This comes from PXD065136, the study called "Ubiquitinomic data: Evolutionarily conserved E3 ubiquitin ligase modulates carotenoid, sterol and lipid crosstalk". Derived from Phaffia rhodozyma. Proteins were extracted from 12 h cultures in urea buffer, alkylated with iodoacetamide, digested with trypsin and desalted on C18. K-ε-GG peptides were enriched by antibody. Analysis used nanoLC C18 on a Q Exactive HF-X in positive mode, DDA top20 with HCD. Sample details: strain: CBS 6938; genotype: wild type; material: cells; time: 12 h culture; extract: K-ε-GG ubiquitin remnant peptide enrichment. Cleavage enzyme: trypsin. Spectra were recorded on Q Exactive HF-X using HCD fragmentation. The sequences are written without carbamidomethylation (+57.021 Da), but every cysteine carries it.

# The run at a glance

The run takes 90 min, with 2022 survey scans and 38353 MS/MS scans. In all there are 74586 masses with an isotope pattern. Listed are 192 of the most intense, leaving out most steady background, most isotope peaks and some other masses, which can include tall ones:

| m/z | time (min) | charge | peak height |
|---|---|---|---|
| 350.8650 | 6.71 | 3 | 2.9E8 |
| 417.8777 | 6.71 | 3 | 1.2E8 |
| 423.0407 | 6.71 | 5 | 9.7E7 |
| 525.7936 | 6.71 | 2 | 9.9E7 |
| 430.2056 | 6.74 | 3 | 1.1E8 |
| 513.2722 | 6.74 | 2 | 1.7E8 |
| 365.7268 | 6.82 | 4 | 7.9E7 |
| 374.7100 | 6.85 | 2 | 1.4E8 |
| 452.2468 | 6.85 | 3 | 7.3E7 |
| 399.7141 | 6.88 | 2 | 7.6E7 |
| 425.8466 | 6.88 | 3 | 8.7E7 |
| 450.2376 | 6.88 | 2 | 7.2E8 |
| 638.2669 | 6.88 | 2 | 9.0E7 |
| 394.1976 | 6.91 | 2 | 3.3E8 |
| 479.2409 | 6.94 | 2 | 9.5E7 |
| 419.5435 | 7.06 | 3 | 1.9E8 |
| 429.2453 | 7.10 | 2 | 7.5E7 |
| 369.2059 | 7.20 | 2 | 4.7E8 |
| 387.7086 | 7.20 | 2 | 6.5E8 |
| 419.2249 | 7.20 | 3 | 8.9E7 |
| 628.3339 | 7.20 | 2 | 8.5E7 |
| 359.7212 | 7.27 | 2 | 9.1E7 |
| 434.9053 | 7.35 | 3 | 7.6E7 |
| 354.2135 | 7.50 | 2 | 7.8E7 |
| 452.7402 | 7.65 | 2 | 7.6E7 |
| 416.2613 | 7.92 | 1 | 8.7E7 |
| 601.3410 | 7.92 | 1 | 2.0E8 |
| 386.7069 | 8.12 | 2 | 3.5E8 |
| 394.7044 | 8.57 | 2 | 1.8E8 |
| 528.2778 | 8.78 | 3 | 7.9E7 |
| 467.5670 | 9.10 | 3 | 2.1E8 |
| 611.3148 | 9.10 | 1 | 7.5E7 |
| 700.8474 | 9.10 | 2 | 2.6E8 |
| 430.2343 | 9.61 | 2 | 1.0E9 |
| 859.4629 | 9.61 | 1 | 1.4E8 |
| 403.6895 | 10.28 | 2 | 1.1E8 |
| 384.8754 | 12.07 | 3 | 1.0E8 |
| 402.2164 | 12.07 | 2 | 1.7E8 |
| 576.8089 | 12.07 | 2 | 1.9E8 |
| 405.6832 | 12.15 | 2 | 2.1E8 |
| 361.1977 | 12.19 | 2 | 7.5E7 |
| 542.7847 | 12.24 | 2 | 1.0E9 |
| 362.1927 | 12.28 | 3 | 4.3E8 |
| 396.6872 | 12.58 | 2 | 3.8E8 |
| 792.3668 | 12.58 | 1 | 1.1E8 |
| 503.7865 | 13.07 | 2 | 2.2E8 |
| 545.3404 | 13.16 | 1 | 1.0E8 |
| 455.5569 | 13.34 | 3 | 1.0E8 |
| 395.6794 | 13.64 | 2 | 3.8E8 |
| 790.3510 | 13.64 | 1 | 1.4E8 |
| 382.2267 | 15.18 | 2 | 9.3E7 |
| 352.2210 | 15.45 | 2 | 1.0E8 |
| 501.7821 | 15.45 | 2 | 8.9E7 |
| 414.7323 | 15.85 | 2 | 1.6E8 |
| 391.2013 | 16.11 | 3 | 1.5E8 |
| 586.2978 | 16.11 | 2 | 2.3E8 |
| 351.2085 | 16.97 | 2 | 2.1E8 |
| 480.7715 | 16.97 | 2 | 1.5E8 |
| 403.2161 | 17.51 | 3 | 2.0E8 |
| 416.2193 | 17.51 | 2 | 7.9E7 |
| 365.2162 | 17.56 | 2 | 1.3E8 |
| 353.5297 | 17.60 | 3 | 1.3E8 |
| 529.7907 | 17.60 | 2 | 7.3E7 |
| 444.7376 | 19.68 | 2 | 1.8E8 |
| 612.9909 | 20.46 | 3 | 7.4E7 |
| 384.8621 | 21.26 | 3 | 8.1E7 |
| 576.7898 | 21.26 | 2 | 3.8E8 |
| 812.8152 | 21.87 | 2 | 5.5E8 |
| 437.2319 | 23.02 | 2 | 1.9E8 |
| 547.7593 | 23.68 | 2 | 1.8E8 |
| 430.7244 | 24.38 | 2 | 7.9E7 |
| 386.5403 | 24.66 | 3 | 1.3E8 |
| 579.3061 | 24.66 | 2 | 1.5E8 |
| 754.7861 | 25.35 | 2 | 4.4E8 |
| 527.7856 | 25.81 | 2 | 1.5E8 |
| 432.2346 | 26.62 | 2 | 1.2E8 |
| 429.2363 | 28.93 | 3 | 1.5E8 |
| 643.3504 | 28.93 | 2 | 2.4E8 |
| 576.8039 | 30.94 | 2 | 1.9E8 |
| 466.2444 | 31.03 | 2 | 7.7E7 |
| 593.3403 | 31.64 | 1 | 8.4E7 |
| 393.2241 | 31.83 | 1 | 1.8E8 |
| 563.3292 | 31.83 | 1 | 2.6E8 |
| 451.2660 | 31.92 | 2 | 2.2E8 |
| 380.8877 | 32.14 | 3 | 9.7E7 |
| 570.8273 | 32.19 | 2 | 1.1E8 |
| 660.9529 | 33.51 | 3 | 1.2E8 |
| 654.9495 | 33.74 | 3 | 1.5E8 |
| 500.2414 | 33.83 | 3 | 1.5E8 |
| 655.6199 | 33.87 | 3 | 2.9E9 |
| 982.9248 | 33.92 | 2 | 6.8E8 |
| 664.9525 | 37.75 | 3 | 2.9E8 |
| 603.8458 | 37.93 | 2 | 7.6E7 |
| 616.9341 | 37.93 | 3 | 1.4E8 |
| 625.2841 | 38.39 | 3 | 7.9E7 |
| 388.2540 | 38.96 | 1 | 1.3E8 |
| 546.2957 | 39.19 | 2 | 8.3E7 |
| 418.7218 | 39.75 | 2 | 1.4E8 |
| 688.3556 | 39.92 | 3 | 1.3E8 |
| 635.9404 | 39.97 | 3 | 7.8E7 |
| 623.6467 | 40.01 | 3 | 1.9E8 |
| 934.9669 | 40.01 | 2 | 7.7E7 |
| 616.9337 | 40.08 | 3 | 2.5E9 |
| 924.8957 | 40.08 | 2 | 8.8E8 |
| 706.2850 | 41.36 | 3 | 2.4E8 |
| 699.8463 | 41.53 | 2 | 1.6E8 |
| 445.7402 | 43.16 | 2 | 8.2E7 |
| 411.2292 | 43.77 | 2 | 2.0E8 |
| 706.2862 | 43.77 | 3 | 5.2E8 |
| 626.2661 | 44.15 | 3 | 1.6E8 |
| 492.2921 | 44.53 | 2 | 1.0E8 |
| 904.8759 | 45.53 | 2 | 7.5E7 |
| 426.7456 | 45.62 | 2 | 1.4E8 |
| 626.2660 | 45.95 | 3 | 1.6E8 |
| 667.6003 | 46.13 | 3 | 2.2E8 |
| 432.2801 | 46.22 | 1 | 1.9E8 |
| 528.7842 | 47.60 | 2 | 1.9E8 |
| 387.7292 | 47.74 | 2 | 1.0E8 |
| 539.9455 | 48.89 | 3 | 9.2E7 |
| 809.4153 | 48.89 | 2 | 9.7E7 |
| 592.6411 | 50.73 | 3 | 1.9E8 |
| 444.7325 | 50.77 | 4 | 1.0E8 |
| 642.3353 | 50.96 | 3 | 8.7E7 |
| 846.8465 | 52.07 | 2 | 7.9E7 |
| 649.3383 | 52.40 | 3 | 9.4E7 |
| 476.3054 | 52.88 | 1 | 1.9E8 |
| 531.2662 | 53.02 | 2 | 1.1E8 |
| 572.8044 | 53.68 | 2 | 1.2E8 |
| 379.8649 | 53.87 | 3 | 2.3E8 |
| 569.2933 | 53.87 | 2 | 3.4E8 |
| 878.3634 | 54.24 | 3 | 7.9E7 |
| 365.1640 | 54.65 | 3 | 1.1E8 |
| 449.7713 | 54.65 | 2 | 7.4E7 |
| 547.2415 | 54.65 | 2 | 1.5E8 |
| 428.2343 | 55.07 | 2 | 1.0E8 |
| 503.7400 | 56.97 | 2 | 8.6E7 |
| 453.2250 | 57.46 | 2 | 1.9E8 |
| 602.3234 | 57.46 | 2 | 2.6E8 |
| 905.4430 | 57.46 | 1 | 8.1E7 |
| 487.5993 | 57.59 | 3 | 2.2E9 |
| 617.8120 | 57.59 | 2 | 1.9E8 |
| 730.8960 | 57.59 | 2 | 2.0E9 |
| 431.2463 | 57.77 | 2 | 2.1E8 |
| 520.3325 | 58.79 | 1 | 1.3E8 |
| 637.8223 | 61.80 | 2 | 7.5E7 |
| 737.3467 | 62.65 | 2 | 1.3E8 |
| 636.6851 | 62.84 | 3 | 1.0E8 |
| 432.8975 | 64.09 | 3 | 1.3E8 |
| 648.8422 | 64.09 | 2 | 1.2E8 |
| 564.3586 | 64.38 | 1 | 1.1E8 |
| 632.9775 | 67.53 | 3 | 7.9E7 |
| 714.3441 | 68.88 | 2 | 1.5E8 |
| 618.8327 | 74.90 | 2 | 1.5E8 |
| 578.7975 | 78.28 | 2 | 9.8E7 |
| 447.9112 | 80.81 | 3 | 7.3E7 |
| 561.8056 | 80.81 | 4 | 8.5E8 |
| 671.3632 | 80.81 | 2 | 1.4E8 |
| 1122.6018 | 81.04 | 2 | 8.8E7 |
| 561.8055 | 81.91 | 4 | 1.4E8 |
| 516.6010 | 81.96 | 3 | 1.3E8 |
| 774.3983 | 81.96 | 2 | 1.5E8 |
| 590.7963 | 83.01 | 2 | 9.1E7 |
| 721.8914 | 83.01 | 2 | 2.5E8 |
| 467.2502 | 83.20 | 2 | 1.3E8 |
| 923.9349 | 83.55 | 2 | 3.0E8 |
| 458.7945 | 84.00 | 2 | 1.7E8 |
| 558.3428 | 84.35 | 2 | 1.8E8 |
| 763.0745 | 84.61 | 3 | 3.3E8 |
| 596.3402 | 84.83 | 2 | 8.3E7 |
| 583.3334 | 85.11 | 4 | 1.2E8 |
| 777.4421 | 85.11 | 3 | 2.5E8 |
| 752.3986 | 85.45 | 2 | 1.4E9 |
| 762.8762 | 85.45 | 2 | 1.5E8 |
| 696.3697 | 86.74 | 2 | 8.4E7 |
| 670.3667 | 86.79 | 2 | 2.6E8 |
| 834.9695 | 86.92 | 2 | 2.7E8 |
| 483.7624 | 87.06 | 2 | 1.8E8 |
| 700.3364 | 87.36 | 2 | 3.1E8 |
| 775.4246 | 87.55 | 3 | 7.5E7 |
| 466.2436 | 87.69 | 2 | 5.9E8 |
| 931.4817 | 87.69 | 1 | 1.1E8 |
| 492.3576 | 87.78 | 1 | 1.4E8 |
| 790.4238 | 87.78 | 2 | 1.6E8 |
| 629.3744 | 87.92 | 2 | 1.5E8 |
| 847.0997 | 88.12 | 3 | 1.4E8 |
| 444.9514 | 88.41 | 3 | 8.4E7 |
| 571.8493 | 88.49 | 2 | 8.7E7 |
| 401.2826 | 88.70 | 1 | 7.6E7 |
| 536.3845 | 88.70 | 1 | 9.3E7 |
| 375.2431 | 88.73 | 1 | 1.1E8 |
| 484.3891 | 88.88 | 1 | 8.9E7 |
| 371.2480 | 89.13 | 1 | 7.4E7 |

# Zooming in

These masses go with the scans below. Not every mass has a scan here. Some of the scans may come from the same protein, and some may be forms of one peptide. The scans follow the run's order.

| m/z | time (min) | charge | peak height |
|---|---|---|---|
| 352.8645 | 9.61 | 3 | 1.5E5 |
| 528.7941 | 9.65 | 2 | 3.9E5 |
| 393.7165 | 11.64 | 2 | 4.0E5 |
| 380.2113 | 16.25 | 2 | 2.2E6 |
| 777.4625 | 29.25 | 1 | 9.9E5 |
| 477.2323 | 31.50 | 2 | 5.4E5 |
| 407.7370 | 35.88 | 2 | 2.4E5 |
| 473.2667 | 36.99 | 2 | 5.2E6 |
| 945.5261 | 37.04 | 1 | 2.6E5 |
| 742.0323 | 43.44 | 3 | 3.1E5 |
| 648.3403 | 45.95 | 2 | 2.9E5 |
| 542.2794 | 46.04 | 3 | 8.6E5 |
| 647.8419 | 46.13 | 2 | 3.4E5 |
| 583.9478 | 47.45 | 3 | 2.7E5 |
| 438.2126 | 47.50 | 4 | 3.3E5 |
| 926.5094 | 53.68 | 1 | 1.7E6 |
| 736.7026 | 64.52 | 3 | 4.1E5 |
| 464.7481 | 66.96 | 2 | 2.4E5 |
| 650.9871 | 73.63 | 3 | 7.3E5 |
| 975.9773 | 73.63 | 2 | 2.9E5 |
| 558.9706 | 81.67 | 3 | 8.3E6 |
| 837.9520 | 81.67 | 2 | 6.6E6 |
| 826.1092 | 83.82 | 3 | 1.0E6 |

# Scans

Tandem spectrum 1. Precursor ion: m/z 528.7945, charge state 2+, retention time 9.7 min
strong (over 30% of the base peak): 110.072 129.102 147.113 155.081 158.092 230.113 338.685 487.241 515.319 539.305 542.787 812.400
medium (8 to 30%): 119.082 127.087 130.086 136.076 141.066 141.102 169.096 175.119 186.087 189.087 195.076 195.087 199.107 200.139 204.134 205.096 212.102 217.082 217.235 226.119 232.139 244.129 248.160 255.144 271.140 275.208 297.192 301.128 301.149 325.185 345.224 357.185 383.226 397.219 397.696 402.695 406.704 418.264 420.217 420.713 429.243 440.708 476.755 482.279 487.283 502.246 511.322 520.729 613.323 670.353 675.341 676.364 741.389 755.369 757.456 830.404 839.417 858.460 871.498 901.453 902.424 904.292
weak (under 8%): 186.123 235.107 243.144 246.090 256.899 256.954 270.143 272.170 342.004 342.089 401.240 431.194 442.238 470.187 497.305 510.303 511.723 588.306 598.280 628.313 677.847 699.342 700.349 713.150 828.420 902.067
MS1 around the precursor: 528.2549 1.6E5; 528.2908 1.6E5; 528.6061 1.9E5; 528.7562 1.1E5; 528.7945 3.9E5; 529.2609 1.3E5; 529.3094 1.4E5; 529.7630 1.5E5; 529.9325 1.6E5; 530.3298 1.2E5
Marked peaks:
  129.102 y1-H2O
  130.086 y1-NH3
  147.113 y1
  158.092 a2
  186.087 b2
  248.160 y2
  401.240 y4-NH3
  418.264 y4
  497.305 y5-H2O
  515.319 y5
  757.456 y6
  871.498 y7
Sequence: NANK[+114.0429]PGLTK
ID confidence: probable, 90%
Close rivals: -
Source protein: Cep57 cep57-mt-bd: centrosome microtubule-binding domain protein (A0A0F7SNU9, Phaffia rhodozyma)

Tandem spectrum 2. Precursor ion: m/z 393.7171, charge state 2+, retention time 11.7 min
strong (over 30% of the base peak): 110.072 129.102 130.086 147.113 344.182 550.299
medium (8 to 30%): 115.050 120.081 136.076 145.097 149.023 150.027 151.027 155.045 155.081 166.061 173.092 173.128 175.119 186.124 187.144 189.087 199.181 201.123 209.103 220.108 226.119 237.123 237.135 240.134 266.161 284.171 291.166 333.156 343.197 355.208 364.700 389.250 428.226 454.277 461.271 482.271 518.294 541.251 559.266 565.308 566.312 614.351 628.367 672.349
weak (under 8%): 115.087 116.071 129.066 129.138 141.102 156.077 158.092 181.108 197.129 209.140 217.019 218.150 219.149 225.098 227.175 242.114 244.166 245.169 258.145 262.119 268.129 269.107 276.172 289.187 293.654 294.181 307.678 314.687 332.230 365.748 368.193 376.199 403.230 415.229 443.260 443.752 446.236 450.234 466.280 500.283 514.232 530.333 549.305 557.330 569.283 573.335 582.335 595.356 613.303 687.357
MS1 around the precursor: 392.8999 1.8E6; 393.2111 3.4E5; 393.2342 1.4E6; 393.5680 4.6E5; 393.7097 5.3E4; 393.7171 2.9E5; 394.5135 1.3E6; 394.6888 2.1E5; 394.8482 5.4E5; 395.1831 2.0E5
Marked peaks:
  110.072 immonium H
  120.081 immonium F
  129.102 y1-H2O
  130.086 y1-NH3
  147.113 y1
  201.123 y2-NH3
  209.140 a2
  218.150 y2
  237.135 b2
  289.187 y3
  333.156 internal FNA
  344.182 y6^2
  403.230 y4
  550.299 y5
  569.283 b5
  687.357 y6
Sequence: VHFNAAK
ID confidence: confident, 99%
Close rivals: -
Source protein: Cytochrome oxidase assembly factor COX11 (A0A0F7SQ84, Phaffia rhodozyma)

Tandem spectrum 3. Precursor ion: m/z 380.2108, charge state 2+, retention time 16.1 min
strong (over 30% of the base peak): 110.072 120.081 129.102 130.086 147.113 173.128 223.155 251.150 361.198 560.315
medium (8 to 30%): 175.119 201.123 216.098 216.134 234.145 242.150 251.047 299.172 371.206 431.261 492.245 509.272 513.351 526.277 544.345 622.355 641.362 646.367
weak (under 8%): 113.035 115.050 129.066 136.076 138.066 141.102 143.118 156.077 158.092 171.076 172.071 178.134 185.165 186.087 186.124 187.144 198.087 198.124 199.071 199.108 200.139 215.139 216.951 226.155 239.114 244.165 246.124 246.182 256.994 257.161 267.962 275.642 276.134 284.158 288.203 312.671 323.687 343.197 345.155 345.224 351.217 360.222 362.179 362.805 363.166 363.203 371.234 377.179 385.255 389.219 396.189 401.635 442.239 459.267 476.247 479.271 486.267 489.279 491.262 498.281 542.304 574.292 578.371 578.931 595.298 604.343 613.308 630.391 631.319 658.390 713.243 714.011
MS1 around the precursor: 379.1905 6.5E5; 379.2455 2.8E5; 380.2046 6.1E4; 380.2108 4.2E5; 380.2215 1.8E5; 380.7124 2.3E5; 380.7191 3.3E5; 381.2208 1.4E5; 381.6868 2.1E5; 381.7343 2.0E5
Marked peaks: no ion series assigned
Sequence: unidentified

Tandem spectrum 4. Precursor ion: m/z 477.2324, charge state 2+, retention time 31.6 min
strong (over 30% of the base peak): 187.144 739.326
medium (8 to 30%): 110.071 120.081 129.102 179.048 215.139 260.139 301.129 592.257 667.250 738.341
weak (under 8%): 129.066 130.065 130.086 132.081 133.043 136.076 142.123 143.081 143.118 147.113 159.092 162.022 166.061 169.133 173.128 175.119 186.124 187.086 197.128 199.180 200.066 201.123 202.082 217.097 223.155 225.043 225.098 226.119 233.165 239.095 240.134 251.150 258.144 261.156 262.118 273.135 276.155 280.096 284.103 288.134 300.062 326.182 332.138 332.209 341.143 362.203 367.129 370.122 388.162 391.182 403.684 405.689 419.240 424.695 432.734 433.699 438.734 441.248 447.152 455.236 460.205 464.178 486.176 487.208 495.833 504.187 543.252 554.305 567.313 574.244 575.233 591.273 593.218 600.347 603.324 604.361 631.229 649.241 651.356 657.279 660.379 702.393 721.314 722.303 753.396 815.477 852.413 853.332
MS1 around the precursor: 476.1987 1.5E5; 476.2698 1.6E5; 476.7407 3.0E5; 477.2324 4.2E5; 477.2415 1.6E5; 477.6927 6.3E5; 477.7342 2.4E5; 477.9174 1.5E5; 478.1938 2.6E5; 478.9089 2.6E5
Marked peaks:
  120.081 immonium F
  129.102 y1-H2O
  130.086 y1-NH3
  147.113 y1
  187.144 a2
  197.128 b2-H2O
  202.082 internal NS
  215.139 b2
  258.144 y2-H2O
  262.118 internal FN
  276.155 y2
  362.203 b3
  391.182 y3
  460.205 y4-H2O
  464.178 internal FNSD
  574.244 y5-H2O
  575.233 y5-NH3
  592.257 y5
  721.314 y6-H2O
  722.303 y6-NH3
  739.326 y6
  852.413 y7
Sequence: TLFNSDEK
ID confidence: confident, 99%
Close rivals: -
Source protein: Uncharacterized conserved protein, contains RWD domain (A0A0F7STA8, Phaffia rhodozyma)

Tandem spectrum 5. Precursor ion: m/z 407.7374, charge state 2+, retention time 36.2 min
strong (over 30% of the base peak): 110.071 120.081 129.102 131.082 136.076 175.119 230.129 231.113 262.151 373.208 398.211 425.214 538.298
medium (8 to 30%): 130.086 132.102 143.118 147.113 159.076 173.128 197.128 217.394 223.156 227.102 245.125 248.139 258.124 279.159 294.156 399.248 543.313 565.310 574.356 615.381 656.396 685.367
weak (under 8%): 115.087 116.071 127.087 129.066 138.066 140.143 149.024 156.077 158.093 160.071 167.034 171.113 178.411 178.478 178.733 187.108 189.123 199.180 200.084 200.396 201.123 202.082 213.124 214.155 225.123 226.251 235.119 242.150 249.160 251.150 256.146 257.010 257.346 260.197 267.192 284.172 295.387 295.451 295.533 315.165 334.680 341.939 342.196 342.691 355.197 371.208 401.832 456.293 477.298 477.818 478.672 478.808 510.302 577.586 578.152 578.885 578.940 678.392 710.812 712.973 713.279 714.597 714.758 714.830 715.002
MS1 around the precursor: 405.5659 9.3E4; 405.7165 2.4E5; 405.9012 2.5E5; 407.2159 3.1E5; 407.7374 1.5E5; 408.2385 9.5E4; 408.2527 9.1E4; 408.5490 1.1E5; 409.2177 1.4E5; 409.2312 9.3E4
Marked peaks:
  129.102 y1-H2O
  130.086 y1-NH3
  131.082 a2
  147.113 y1
  159.076 b2
  355.197 y3-H2O
  373.208 y3
  543.313 y5
  656.396 y6
Sequence: SAIGLPEK
ID confidence: unlikely, 35%
Close rivals: -
Source protein: Large ribosomal subunit protein uL30m (A0A0F7SJX9, Phaffia rhodozyma), if the peptide is right

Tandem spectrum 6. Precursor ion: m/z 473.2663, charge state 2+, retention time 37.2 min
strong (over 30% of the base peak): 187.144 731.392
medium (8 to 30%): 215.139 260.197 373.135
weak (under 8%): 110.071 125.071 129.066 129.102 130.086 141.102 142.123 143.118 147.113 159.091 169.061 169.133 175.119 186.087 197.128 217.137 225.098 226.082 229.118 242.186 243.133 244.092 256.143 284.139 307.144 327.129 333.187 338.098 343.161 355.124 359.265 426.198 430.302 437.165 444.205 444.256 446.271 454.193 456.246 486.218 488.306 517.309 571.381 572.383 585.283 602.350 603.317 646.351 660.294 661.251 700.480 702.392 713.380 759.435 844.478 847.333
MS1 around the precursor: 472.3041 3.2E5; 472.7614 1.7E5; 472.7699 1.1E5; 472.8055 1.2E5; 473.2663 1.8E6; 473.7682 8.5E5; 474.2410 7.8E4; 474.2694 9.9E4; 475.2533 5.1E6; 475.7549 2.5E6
Marked peaks:
  129.102 y1-H2O
  130.086 y1-NH3
  147.113 y1
  187.144 a2
  197.128 b2-H2O
  215.139 b2
  226.082 internal EN-H2O
  229.118 internal EV
  242.186 y2-H2O
  243.133 internal IE
  244.092 internal EN
  260.197 y2
  343.161 internal NEV
  355.124 internal ENE-H2O
  359.265 y3
  373.135 internal ENE
  456.246 internal NEVI
  486.218 internal IENE
  488.306 y4
  602.350 y5
  713.380 y6-H2O
  731.392 y6
  844.478 y7
Sequence: TIENEVIK
ID confidence: confident, 99%
Close rivals: -
Source protein: MAM33, mitochondrial matrix glycoprotein (A0A0F7SE70, Phaffia rhodozyma)

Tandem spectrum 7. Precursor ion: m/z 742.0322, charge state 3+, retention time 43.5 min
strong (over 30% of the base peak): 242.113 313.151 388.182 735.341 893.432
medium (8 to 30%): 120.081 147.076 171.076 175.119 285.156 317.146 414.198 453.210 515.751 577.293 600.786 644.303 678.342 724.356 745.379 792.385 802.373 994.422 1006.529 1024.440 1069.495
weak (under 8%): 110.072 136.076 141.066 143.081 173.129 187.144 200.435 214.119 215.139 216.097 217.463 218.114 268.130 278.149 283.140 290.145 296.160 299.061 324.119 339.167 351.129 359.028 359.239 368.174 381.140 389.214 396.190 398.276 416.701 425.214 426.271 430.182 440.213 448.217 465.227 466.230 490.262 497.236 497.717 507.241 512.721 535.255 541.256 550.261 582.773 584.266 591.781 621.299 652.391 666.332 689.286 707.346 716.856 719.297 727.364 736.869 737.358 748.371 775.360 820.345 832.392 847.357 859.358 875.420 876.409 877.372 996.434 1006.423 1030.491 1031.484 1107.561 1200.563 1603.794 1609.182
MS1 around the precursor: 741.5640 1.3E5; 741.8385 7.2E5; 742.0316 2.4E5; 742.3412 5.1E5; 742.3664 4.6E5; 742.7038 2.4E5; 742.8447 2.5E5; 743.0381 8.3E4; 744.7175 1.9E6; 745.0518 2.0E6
Marked peaks:
  110.072 immonium H
  173.129 a2
  175.119 y1
  187.144 internal TL-CO
  215.139 internal TL
  216.097 internal TN
  278.149 internal PPT-H2O
  283.140 internal PAN
  290.145 y2
  296.160 internal PPT
  317.146 internal TNT
  368.174 b7^2
  388.182 y7-NH3^2
  389.214 y3
  416.701 b8^2
  425.214 a4
  453.210 b4
  465.227 b9^2
  490.262 y4
  507.241 b10-NH3^2
  515.751 b10^2
  550.261 b5
  577.293 y5
  600.786 b12-H2O^2
  621.299 b6
  666.332 b13^2
  678.342 y6
  707.346 a7
  716.856 b14^2
  735.341 b7
  736.869 y14-NH3^2
  745.379 y14^2
  775.360 y7-NH3
  792.385 y7
  832.392 b8
  875.420 y8-H2O
  876.409 y8-NH3
  893.432 y8
  1030.491 b10
  1107.561 y10
  1200.563 b12-H2O
  1603.794 y15
Sequence: TVDHPANPPTSTLTNTSTVDR
ID confidence: confident, 99%
Close rivals: -
Source protein: Protein phosphatase (A0A0F7SIW2, Phaffia rhodozyma)

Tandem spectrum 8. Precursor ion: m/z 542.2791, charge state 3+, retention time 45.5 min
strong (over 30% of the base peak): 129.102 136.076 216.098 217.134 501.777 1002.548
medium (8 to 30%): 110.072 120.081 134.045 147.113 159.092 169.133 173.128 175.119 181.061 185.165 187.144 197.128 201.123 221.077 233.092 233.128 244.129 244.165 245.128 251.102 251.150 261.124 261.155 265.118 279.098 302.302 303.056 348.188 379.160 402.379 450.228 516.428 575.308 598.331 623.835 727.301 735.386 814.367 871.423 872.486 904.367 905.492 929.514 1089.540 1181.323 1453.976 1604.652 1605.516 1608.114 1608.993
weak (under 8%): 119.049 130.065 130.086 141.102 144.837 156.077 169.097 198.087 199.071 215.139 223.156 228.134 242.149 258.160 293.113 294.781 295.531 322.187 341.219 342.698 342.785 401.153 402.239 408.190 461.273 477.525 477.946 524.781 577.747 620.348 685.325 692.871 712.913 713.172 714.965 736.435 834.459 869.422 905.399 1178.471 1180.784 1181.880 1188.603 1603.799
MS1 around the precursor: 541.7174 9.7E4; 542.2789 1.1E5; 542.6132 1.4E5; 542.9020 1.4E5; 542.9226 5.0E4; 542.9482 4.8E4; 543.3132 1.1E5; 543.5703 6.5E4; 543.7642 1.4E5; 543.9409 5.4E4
Marked peaks:
  110.072 immonium H
  120.081 immonium F
  129.102 y1-H2O
  130.086 y1-NH3
  136.076 immonium Y
  147.113 y1
  198.087 b2-H2O
  199.071 b2-NH3
  216.098 b2
  244.129 y2-NH3
  261.155 y2
  348.188 y3
  379.160 b3
  408.190 internal YPF
  461.273 y4
  501.777 y9^2
  575.308 y10^2
  598.331 y5
  623.835 y11^2
  735.386 y6
  834.459 y7
  905.492 y8
  1002.548 y9
Sequence: SQYPFPAVHHISNK
ID confidence: confident, 99%
Close rivals: -
Source protein: Large ribosomal subunit protein uL30m (A0A0F7SJX9, Phaffia rhodozyma)

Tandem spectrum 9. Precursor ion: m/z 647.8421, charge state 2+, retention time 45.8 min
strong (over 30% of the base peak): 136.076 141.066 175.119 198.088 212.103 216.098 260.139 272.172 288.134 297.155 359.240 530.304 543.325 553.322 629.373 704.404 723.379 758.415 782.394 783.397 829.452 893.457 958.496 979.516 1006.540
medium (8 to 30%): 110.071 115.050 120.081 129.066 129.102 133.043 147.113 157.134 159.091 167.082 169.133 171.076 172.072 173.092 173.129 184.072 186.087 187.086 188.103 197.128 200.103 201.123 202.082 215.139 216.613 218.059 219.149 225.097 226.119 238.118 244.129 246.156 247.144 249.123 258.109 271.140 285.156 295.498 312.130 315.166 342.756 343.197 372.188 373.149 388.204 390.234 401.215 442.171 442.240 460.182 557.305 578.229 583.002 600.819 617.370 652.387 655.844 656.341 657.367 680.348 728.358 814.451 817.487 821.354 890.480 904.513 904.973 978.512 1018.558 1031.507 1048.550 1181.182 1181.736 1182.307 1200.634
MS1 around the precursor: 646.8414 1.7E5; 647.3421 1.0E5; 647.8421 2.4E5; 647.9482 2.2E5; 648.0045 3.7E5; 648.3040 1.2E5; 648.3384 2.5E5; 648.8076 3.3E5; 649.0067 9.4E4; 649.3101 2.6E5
Marked peaks:
  120.081 immonium F
  175.119 y1
  249.123 a2
  373.149 b3-H2O
  460.182 b4-H2O
  617.370 y4
  704.404 y5
  817.487 y6
  904.513 y7
  1018.558 y8
Sequence: EFNSISSLK[+114.0429]R
ID confidence: probable, 90%
Close rivals: -
Source protein: Cep57 cep57-mt-bd: centrosome microtubule-binding domain protein (A0A0F7SNU9, Phaffia rhodozyma)

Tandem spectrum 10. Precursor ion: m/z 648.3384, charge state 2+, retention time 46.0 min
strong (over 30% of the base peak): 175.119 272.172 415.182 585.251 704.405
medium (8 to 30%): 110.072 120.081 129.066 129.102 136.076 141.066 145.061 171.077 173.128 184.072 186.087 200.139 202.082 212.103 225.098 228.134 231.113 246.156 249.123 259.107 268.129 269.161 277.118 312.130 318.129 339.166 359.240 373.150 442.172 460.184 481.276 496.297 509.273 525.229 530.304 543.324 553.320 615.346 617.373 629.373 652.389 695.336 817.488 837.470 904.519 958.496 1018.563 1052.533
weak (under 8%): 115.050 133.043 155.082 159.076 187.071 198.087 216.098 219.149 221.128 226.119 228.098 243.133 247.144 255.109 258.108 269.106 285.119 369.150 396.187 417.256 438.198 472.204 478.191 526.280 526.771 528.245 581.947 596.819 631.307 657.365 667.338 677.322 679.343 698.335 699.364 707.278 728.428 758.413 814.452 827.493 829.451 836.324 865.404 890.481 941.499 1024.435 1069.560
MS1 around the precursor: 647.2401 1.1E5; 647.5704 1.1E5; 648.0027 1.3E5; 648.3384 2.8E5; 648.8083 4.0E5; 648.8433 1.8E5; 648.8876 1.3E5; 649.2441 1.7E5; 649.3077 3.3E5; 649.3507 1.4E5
Marked peaks:
  120.081 immonium F
  175.119 y1
  249.123 a2
  259.107 b2-H2O
  277.118 b2
  373.150 b3-H2O
  417.256 y2
  460.184 b4-H2O
  478.191 b4
  617.373 y4
  704.405 y5
  817.488 y6
  904.519 y7
  1018.563 y8
Sequence: EFNSISSLK[+114.0429]R via the M+1 peak
ID confidence: probable, 90%
Close rivals: -
Source protein: Cep57 cep57-mt-bd: centrosome microtubule-binding domain protein (A0A0F7SNU9, Phaffia rhodozyma)

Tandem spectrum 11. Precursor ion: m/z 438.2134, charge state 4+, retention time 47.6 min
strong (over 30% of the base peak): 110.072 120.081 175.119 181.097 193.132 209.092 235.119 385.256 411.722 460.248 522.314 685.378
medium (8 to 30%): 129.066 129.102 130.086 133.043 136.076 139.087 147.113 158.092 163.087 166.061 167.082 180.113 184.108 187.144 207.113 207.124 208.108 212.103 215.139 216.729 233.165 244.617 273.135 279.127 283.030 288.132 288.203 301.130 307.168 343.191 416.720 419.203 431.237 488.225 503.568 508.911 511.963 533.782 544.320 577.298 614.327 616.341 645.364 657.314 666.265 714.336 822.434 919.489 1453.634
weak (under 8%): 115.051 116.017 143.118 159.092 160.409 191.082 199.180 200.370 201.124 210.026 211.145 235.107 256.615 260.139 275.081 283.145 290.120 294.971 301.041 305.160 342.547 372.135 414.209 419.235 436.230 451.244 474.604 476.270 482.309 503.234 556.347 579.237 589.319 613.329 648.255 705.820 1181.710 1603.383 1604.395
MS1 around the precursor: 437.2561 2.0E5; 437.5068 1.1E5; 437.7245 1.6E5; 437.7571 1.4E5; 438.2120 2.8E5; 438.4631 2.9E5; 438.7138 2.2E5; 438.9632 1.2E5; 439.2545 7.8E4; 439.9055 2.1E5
Marked peaks:
  110.072 immonium H
  120.081 immonium F
  133.043 immonium C(cam)
  136.076 immonium Y
  158.092 y1-NH3
  175.119 y1
  184.108 internal PN-CO
  193.132 y3^2
  207.113 internal SF-CO
  207.124 internal PH-CO
  208.108 b2-H2O
  209.092 b2-NH3
  211.145 internal PL
  212.103 internal PN
  235.107 internal SF
  235.119 internal PH
  273.135 internal HY-CO
  275.081 internal NC
  288.203 y2
  301.130 internal HY
  305.160 b3-H2O
  307.168 y7^3
  343.191 y5^2
  372.135 internal PNC
  385.256 y3
  411.722 y6^2
  419.203 b4-H2O
  460.248 y7^2
  508.911 y12^3
  522.314 y4
  533.782 y8^2
  577.298 y9^2
  579.237 b5-H2O
  657.314 y10^2
  666.265 b6-H2O
  685.378 y5
  705.820 y11-NH3^2
  714.336 y11^2
  822.434 y6
  919.489 y7
Sequence: QPPNCSFPHYHPLR
ID confidence: confident, 99%
Close rivals: -
Source protein: Large ribosomal subunit protein uL30m (A0A0F7SJX9, Phaffia rhodozyma)

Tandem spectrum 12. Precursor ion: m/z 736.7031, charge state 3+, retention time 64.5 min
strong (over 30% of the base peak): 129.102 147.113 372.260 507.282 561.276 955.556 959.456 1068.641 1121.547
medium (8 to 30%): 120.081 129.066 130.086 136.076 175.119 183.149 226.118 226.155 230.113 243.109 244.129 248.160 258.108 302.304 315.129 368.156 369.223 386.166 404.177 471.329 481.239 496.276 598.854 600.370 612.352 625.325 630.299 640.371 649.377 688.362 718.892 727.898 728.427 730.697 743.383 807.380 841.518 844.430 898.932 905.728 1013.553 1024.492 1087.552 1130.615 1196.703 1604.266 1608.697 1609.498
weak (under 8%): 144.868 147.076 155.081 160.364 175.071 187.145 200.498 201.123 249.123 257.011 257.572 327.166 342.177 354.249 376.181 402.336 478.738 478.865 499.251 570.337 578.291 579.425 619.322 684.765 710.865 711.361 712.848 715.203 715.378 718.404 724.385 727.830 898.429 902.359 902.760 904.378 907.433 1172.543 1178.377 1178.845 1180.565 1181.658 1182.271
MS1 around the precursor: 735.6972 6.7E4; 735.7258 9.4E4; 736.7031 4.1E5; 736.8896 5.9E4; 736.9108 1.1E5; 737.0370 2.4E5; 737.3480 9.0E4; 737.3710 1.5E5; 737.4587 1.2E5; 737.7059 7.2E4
Marked peaks:
  120.081 immonium F
  129.102 y1-H2O
  130.086 y1-NH3
  147.113 y1
  248.160 y2
  496.276 y4
  561.276 y10^2
  625.325 y11^2
  630.299 b5
  724.385 y6
  730.697 precursor-H2O^3
  743.383 b6
  807.380 b14^2
  844.430 b7
  898.429 b16-H2O^2
  898.932 b16-NH3^2
  907.433 b16^2
  959.456 b8
  1024.492 y9
  1087.552 b9
  1121.547 y10
Sequence: TRGWEITDKPGNEEVTFTK
ID confidence: confident, 99%
Close rivals: -
Source protein: MAM33, mitochondrial matrix glycoprotein (A0A0F7SE70, Phaffia rhodozyma)

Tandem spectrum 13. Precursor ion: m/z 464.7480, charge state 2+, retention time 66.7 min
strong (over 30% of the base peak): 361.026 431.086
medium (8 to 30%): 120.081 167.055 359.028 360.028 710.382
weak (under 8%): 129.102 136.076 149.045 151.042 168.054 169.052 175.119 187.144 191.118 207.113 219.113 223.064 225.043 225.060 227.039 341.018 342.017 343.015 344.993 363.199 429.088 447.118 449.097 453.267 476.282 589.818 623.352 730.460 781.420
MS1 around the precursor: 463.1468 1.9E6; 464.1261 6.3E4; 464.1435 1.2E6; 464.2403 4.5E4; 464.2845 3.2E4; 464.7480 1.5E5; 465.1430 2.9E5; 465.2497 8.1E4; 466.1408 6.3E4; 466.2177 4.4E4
Marked peaks:
  120.081 immonium F
  175.119 y1
  191.118 a2
  219.113 b2
  363.199 y3
  476.282 y4
  623.352 y5
  710.382 y6
  781.420 y7
Sequence: FASFLTSR
ID confidence: probable, 90%
Close rivals: -
Source protein: MAM33, mitochondrial matrix glycoprotein (A0A0F7SE70, Phaffia rhodozyma)

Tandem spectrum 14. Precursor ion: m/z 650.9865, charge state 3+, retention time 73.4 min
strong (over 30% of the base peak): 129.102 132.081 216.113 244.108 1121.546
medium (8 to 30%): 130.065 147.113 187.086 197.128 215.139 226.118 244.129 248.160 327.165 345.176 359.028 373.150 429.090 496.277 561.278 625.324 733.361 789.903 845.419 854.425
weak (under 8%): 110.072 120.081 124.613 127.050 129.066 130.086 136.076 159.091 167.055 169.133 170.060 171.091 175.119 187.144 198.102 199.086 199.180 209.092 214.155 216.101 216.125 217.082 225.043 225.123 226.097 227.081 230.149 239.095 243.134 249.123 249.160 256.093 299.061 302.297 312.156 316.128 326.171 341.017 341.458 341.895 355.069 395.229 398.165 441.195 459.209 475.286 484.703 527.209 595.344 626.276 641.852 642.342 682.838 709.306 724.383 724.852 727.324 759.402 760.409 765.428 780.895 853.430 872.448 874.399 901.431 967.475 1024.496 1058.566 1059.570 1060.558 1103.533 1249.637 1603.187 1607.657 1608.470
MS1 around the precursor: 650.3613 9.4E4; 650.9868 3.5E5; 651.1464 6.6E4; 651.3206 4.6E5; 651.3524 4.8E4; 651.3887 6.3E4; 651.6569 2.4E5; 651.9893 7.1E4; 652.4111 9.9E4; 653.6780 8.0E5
Against scan 12, this peptide measures about 257.15 Da lighter. The peaks in common include scan 12's y1, y2, y4, y6, y9, y10, y10^2 and y11^2. Moved by the same mass: scan 12's b5 to 373.150 (b3 here).
Marked peaks:
  120.081 immonium F
  129.102 y1-H2O
  130.086 y1-NH3
  147.113 y1
  159.091 immonium W
  187.144 internal IT-CO
  197.128 internal IT-H2O
  215.139 internal IT
  216.113 a2
  217.082 internal TD
  225.123 internal EI-H2O
  226.097 b2-H2O
  230.149 y2-H2O
  243.134 internal EI
  244.108 b2
  244.129 internal DK
  248.160 y2
  249.123 internal TF
  316.128 internal WE
  327.165 internal TDK-H2O
  345.176 internal TDK
  373.150 b3
  395.229 y3
  398.165 internal PGNE
  459.209 internal EITD
  496.277 y4
  527.209 internal PGNEE
  561.278 y10^2
  595.344 y5
  625.324 y11^2
  626.276 internal PGNEEV
  682.838 y12^2
  724.383 y6
  724.852 y13-NH3^2
  733.361 y13^2
  780.895 y14-H2O^2
  789.903 y14^2
  845.419 y15-H2O^2
  853.430 y7
  854.425 y15^2
  967.475 y8
  1024.496 y9
  1103.533 y10-H2O
  1121.546 y10
  1249.637 y11
Sequence: GWEITDKPGNEEVTFTK
ID confidence: confident, 98%
Close rivals: -
Source protein: MAM33, mitochondrial matrix glycoprotein (A0A0F7SE70, Phaffia rhodozyma)

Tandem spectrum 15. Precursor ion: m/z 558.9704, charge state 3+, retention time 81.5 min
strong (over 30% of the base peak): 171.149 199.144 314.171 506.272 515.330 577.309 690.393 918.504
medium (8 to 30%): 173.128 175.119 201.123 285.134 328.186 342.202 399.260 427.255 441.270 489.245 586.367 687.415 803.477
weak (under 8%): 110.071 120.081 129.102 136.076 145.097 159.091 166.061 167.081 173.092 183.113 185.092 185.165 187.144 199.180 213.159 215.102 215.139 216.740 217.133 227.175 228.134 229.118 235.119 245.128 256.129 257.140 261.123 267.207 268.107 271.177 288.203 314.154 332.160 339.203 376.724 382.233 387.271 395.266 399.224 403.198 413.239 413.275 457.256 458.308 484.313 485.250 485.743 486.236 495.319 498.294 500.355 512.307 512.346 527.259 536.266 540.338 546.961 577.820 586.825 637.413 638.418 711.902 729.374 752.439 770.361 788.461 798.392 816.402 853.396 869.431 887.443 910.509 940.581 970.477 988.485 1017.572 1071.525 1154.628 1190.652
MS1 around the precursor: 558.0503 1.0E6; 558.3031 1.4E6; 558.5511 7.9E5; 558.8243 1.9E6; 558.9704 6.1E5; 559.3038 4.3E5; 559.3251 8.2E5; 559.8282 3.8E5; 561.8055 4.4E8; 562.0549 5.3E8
Marked peaks:
  110.071 immonium H
  120.081 immonium F
  173.128 a2
  175.119 y1
  183.113 b2-H2O
  201.123 b2
  228.134 internal GGI
  271.177 y2-NH3
  288.203 y2
  332.160 internal PFS
  403.198 internal PFSA
  457.256 a4
  458.308 y4
  485.250 b4
  485.743 b9-H2O^2
  515.330 y5
  536.266 b10-H2O^2
  586.367 y6
  586.825 y12-H2O^2
  687.415 y7
  729.374 b6
  788.461 y8
  798.392 b7-H2O
  816.402 b7
  869.431 b8-H2O
  887.443 b8
  970.477 b9-H2O
  988.485 b9
  1071.525 b10-H2O
  1190.652 y12
Sequence: TVFHPFSATTAGGILR
ID confidence: confident, 99%
Close rivals: -
Source protein: Large ribosomal subunit protein uL30m (A0A0F7SJX9, Phaffia rhodozyma)

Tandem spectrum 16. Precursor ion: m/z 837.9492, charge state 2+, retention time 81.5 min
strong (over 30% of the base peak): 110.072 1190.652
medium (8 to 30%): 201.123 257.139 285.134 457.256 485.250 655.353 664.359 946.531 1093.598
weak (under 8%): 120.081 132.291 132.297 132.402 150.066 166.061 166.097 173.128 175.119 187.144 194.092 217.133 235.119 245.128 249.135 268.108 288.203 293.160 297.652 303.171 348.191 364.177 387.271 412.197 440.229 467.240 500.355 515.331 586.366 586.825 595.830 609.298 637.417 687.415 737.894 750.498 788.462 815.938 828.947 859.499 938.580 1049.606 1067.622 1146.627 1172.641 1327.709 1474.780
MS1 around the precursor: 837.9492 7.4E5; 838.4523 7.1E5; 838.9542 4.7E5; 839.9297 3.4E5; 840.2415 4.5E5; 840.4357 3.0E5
The same neutral mass as scan 15, at another charge and at about the same time. Recurring here: that scan's b4, y1, y2, y5, y6, y7, y8 and y12.
Marked peaks:
  110.072 immonium H
  120.081 immonium F
  173.128 a2
  175.119 y1
  201.123 b2
  217.133 internal PF-CO
  235.119 internal HP
  245.128 internal PF
  257.139 internal FH-CO
  285.134 internal FH
  288.203 y2
  348.191 b3
  457.256 a4
  467.240 b4-H2O
  485.250 b4
  515.331 y5
  586.366 y6
  586.825 y12-H2O^2
  595.830 y12^2
  609.298 b12^2
  655.353 y13-H2O^2
  664.359 y13^2
  687.415 y7
  737.894 y14^2
  788.462 y8
  828.947 precursor-H2O^2
  859.499 y9
  946.531 y10
  1093.598 y11
  1172.641 y12-H2O
  1190.652 y12
  1327.709 y13
  1474.780 y14
Sequence: TVFHPFSATTAGGILR
ID confidence: confident, 99%
Close rivals: -
Source protein: Large ribosomal subunit protein uL30m (A0A0F7SJX9, Phaffia rhodozyma)

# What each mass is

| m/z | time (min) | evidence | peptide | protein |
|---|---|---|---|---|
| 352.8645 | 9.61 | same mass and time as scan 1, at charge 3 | NANK[+114.0429]PGLTK | Cep57 cep57-mt-bd: centrosome microtubule-binding domain protein (A0A0F7SNU9) |
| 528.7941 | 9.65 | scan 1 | NANK[+114.0429]PGLTK | Cep57 cep57-mt-bd: centrosome microtubule-binding domain protein (A0A0F7SNU9) |
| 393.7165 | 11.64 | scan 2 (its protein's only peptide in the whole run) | VHFNAAK | Cytochrome oxidase assembly factor COX11 (A0A0F7SQ84) (rests on one peptide) |
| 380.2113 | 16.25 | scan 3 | not assigned | - |
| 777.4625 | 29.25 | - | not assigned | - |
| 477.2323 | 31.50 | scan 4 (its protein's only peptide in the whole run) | TLFNSDEK | Uncharacterized conserved protein, contains RWD domain (A0A0F7STA8) (rests on one peptide) |
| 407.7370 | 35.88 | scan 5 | SAIGLPEK (only a guess) | Large ribosomal subunit protein uL30m (A0A0F7SJX9), if the peptide is right |
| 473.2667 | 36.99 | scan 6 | TIENEVIK | MAM33, mitochondrial matrix glycoprotein (A0A0F7SE70) |
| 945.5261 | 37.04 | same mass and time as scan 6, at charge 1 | TIENEVIK | MAM33, mitochondrial matrix glycoprotein (A0A0F7SE70) |
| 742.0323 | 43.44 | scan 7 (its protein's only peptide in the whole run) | TVDHPANPPTSTLTNTSTVDR | Protein phosphatase (A0A0F7SIW2) (rests on one peptide) |
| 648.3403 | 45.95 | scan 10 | EFNSISSLK[+114.0429]R via the M+1 peak | Cep57 cep57-mt-bd: centrosome microtubule-binding domain protein (A0A0F7SNU9) |
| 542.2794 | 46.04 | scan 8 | SQYPFPAVHHISNK | Large ribosomal subunit protein uL30m (A0A0F7SJX9) |
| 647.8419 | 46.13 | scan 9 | EFNSISSLK[+114.0429]R | Cep57 cep57-mt-bd: centrosome microtubule-binding domain protein (A0A0F7SNU9) |
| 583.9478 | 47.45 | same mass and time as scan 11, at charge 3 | QPPNCSFPHYHPLR | Large ribosomal subunit protein uL30m (A0A0F7SJX9) |
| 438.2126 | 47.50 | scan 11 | QPPNCSFPHYHPLR | Large ribosomal subunit protein uL30m (A0A0F7SJX9) |
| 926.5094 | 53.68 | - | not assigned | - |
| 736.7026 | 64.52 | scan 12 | TRGWEITDKPGNEEVTFTK | MAM33, mitochondrial matrix glycoprotein (A0A0F7SE70) |
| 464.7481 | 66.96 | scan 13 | FASFLTSR | MAM33, mitochondrial matrix glycoprotein (A0A0F7SE70) |
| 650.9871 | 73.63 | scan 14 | GWEITDKPGNEEVTFTK | MAM33, mitochondrial matrix glycoprotein (A0A0F7SE70) |
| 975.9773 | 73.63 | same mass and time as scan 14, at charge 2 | GWEITDKPGNEEVTFTK | MAM33, mitochondrial matrix glycoprotein (A0A0F7SE70) |
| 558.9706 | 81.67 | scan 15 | TVFHPFSATTAGGILR | Large ribosomal subunit protein uL30m (A0A0F7SJX9) |
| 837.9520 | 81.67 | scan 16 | TVFHPFSATTAGGILR | Large ribosomal subunit protein uL30m (A0A0F7SJX9) |
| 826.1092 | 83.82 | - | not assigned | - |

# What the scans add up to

- Scans 1, 9 and 10: 2 peptides of Cep57 cep57-mt-bd: centrosome microtubule-binding domain protein (A0A0F7SNU9, Phaffia rhodozyma). These scans cover residues 347-356 and 368-376 of its 949 residues.
- Scans 6, 12, 13 and 14: 4 peptides of MAM33, mitochondrial matrix glycoprotein (A0A0F7SE70, Phaffia rhodozyma). These scans cover residues 84-110 and 213-220 of its 255 residues.
- Scans 8, 11, 15 and 16: 3 peptides of Large ribosomal subunit protein uL30m (A0A0F7SJX9, Phaffia rhodozyma). These scans cover residues 82-109 and 154-169 of its 213 residues. Scan 5 may belong here too.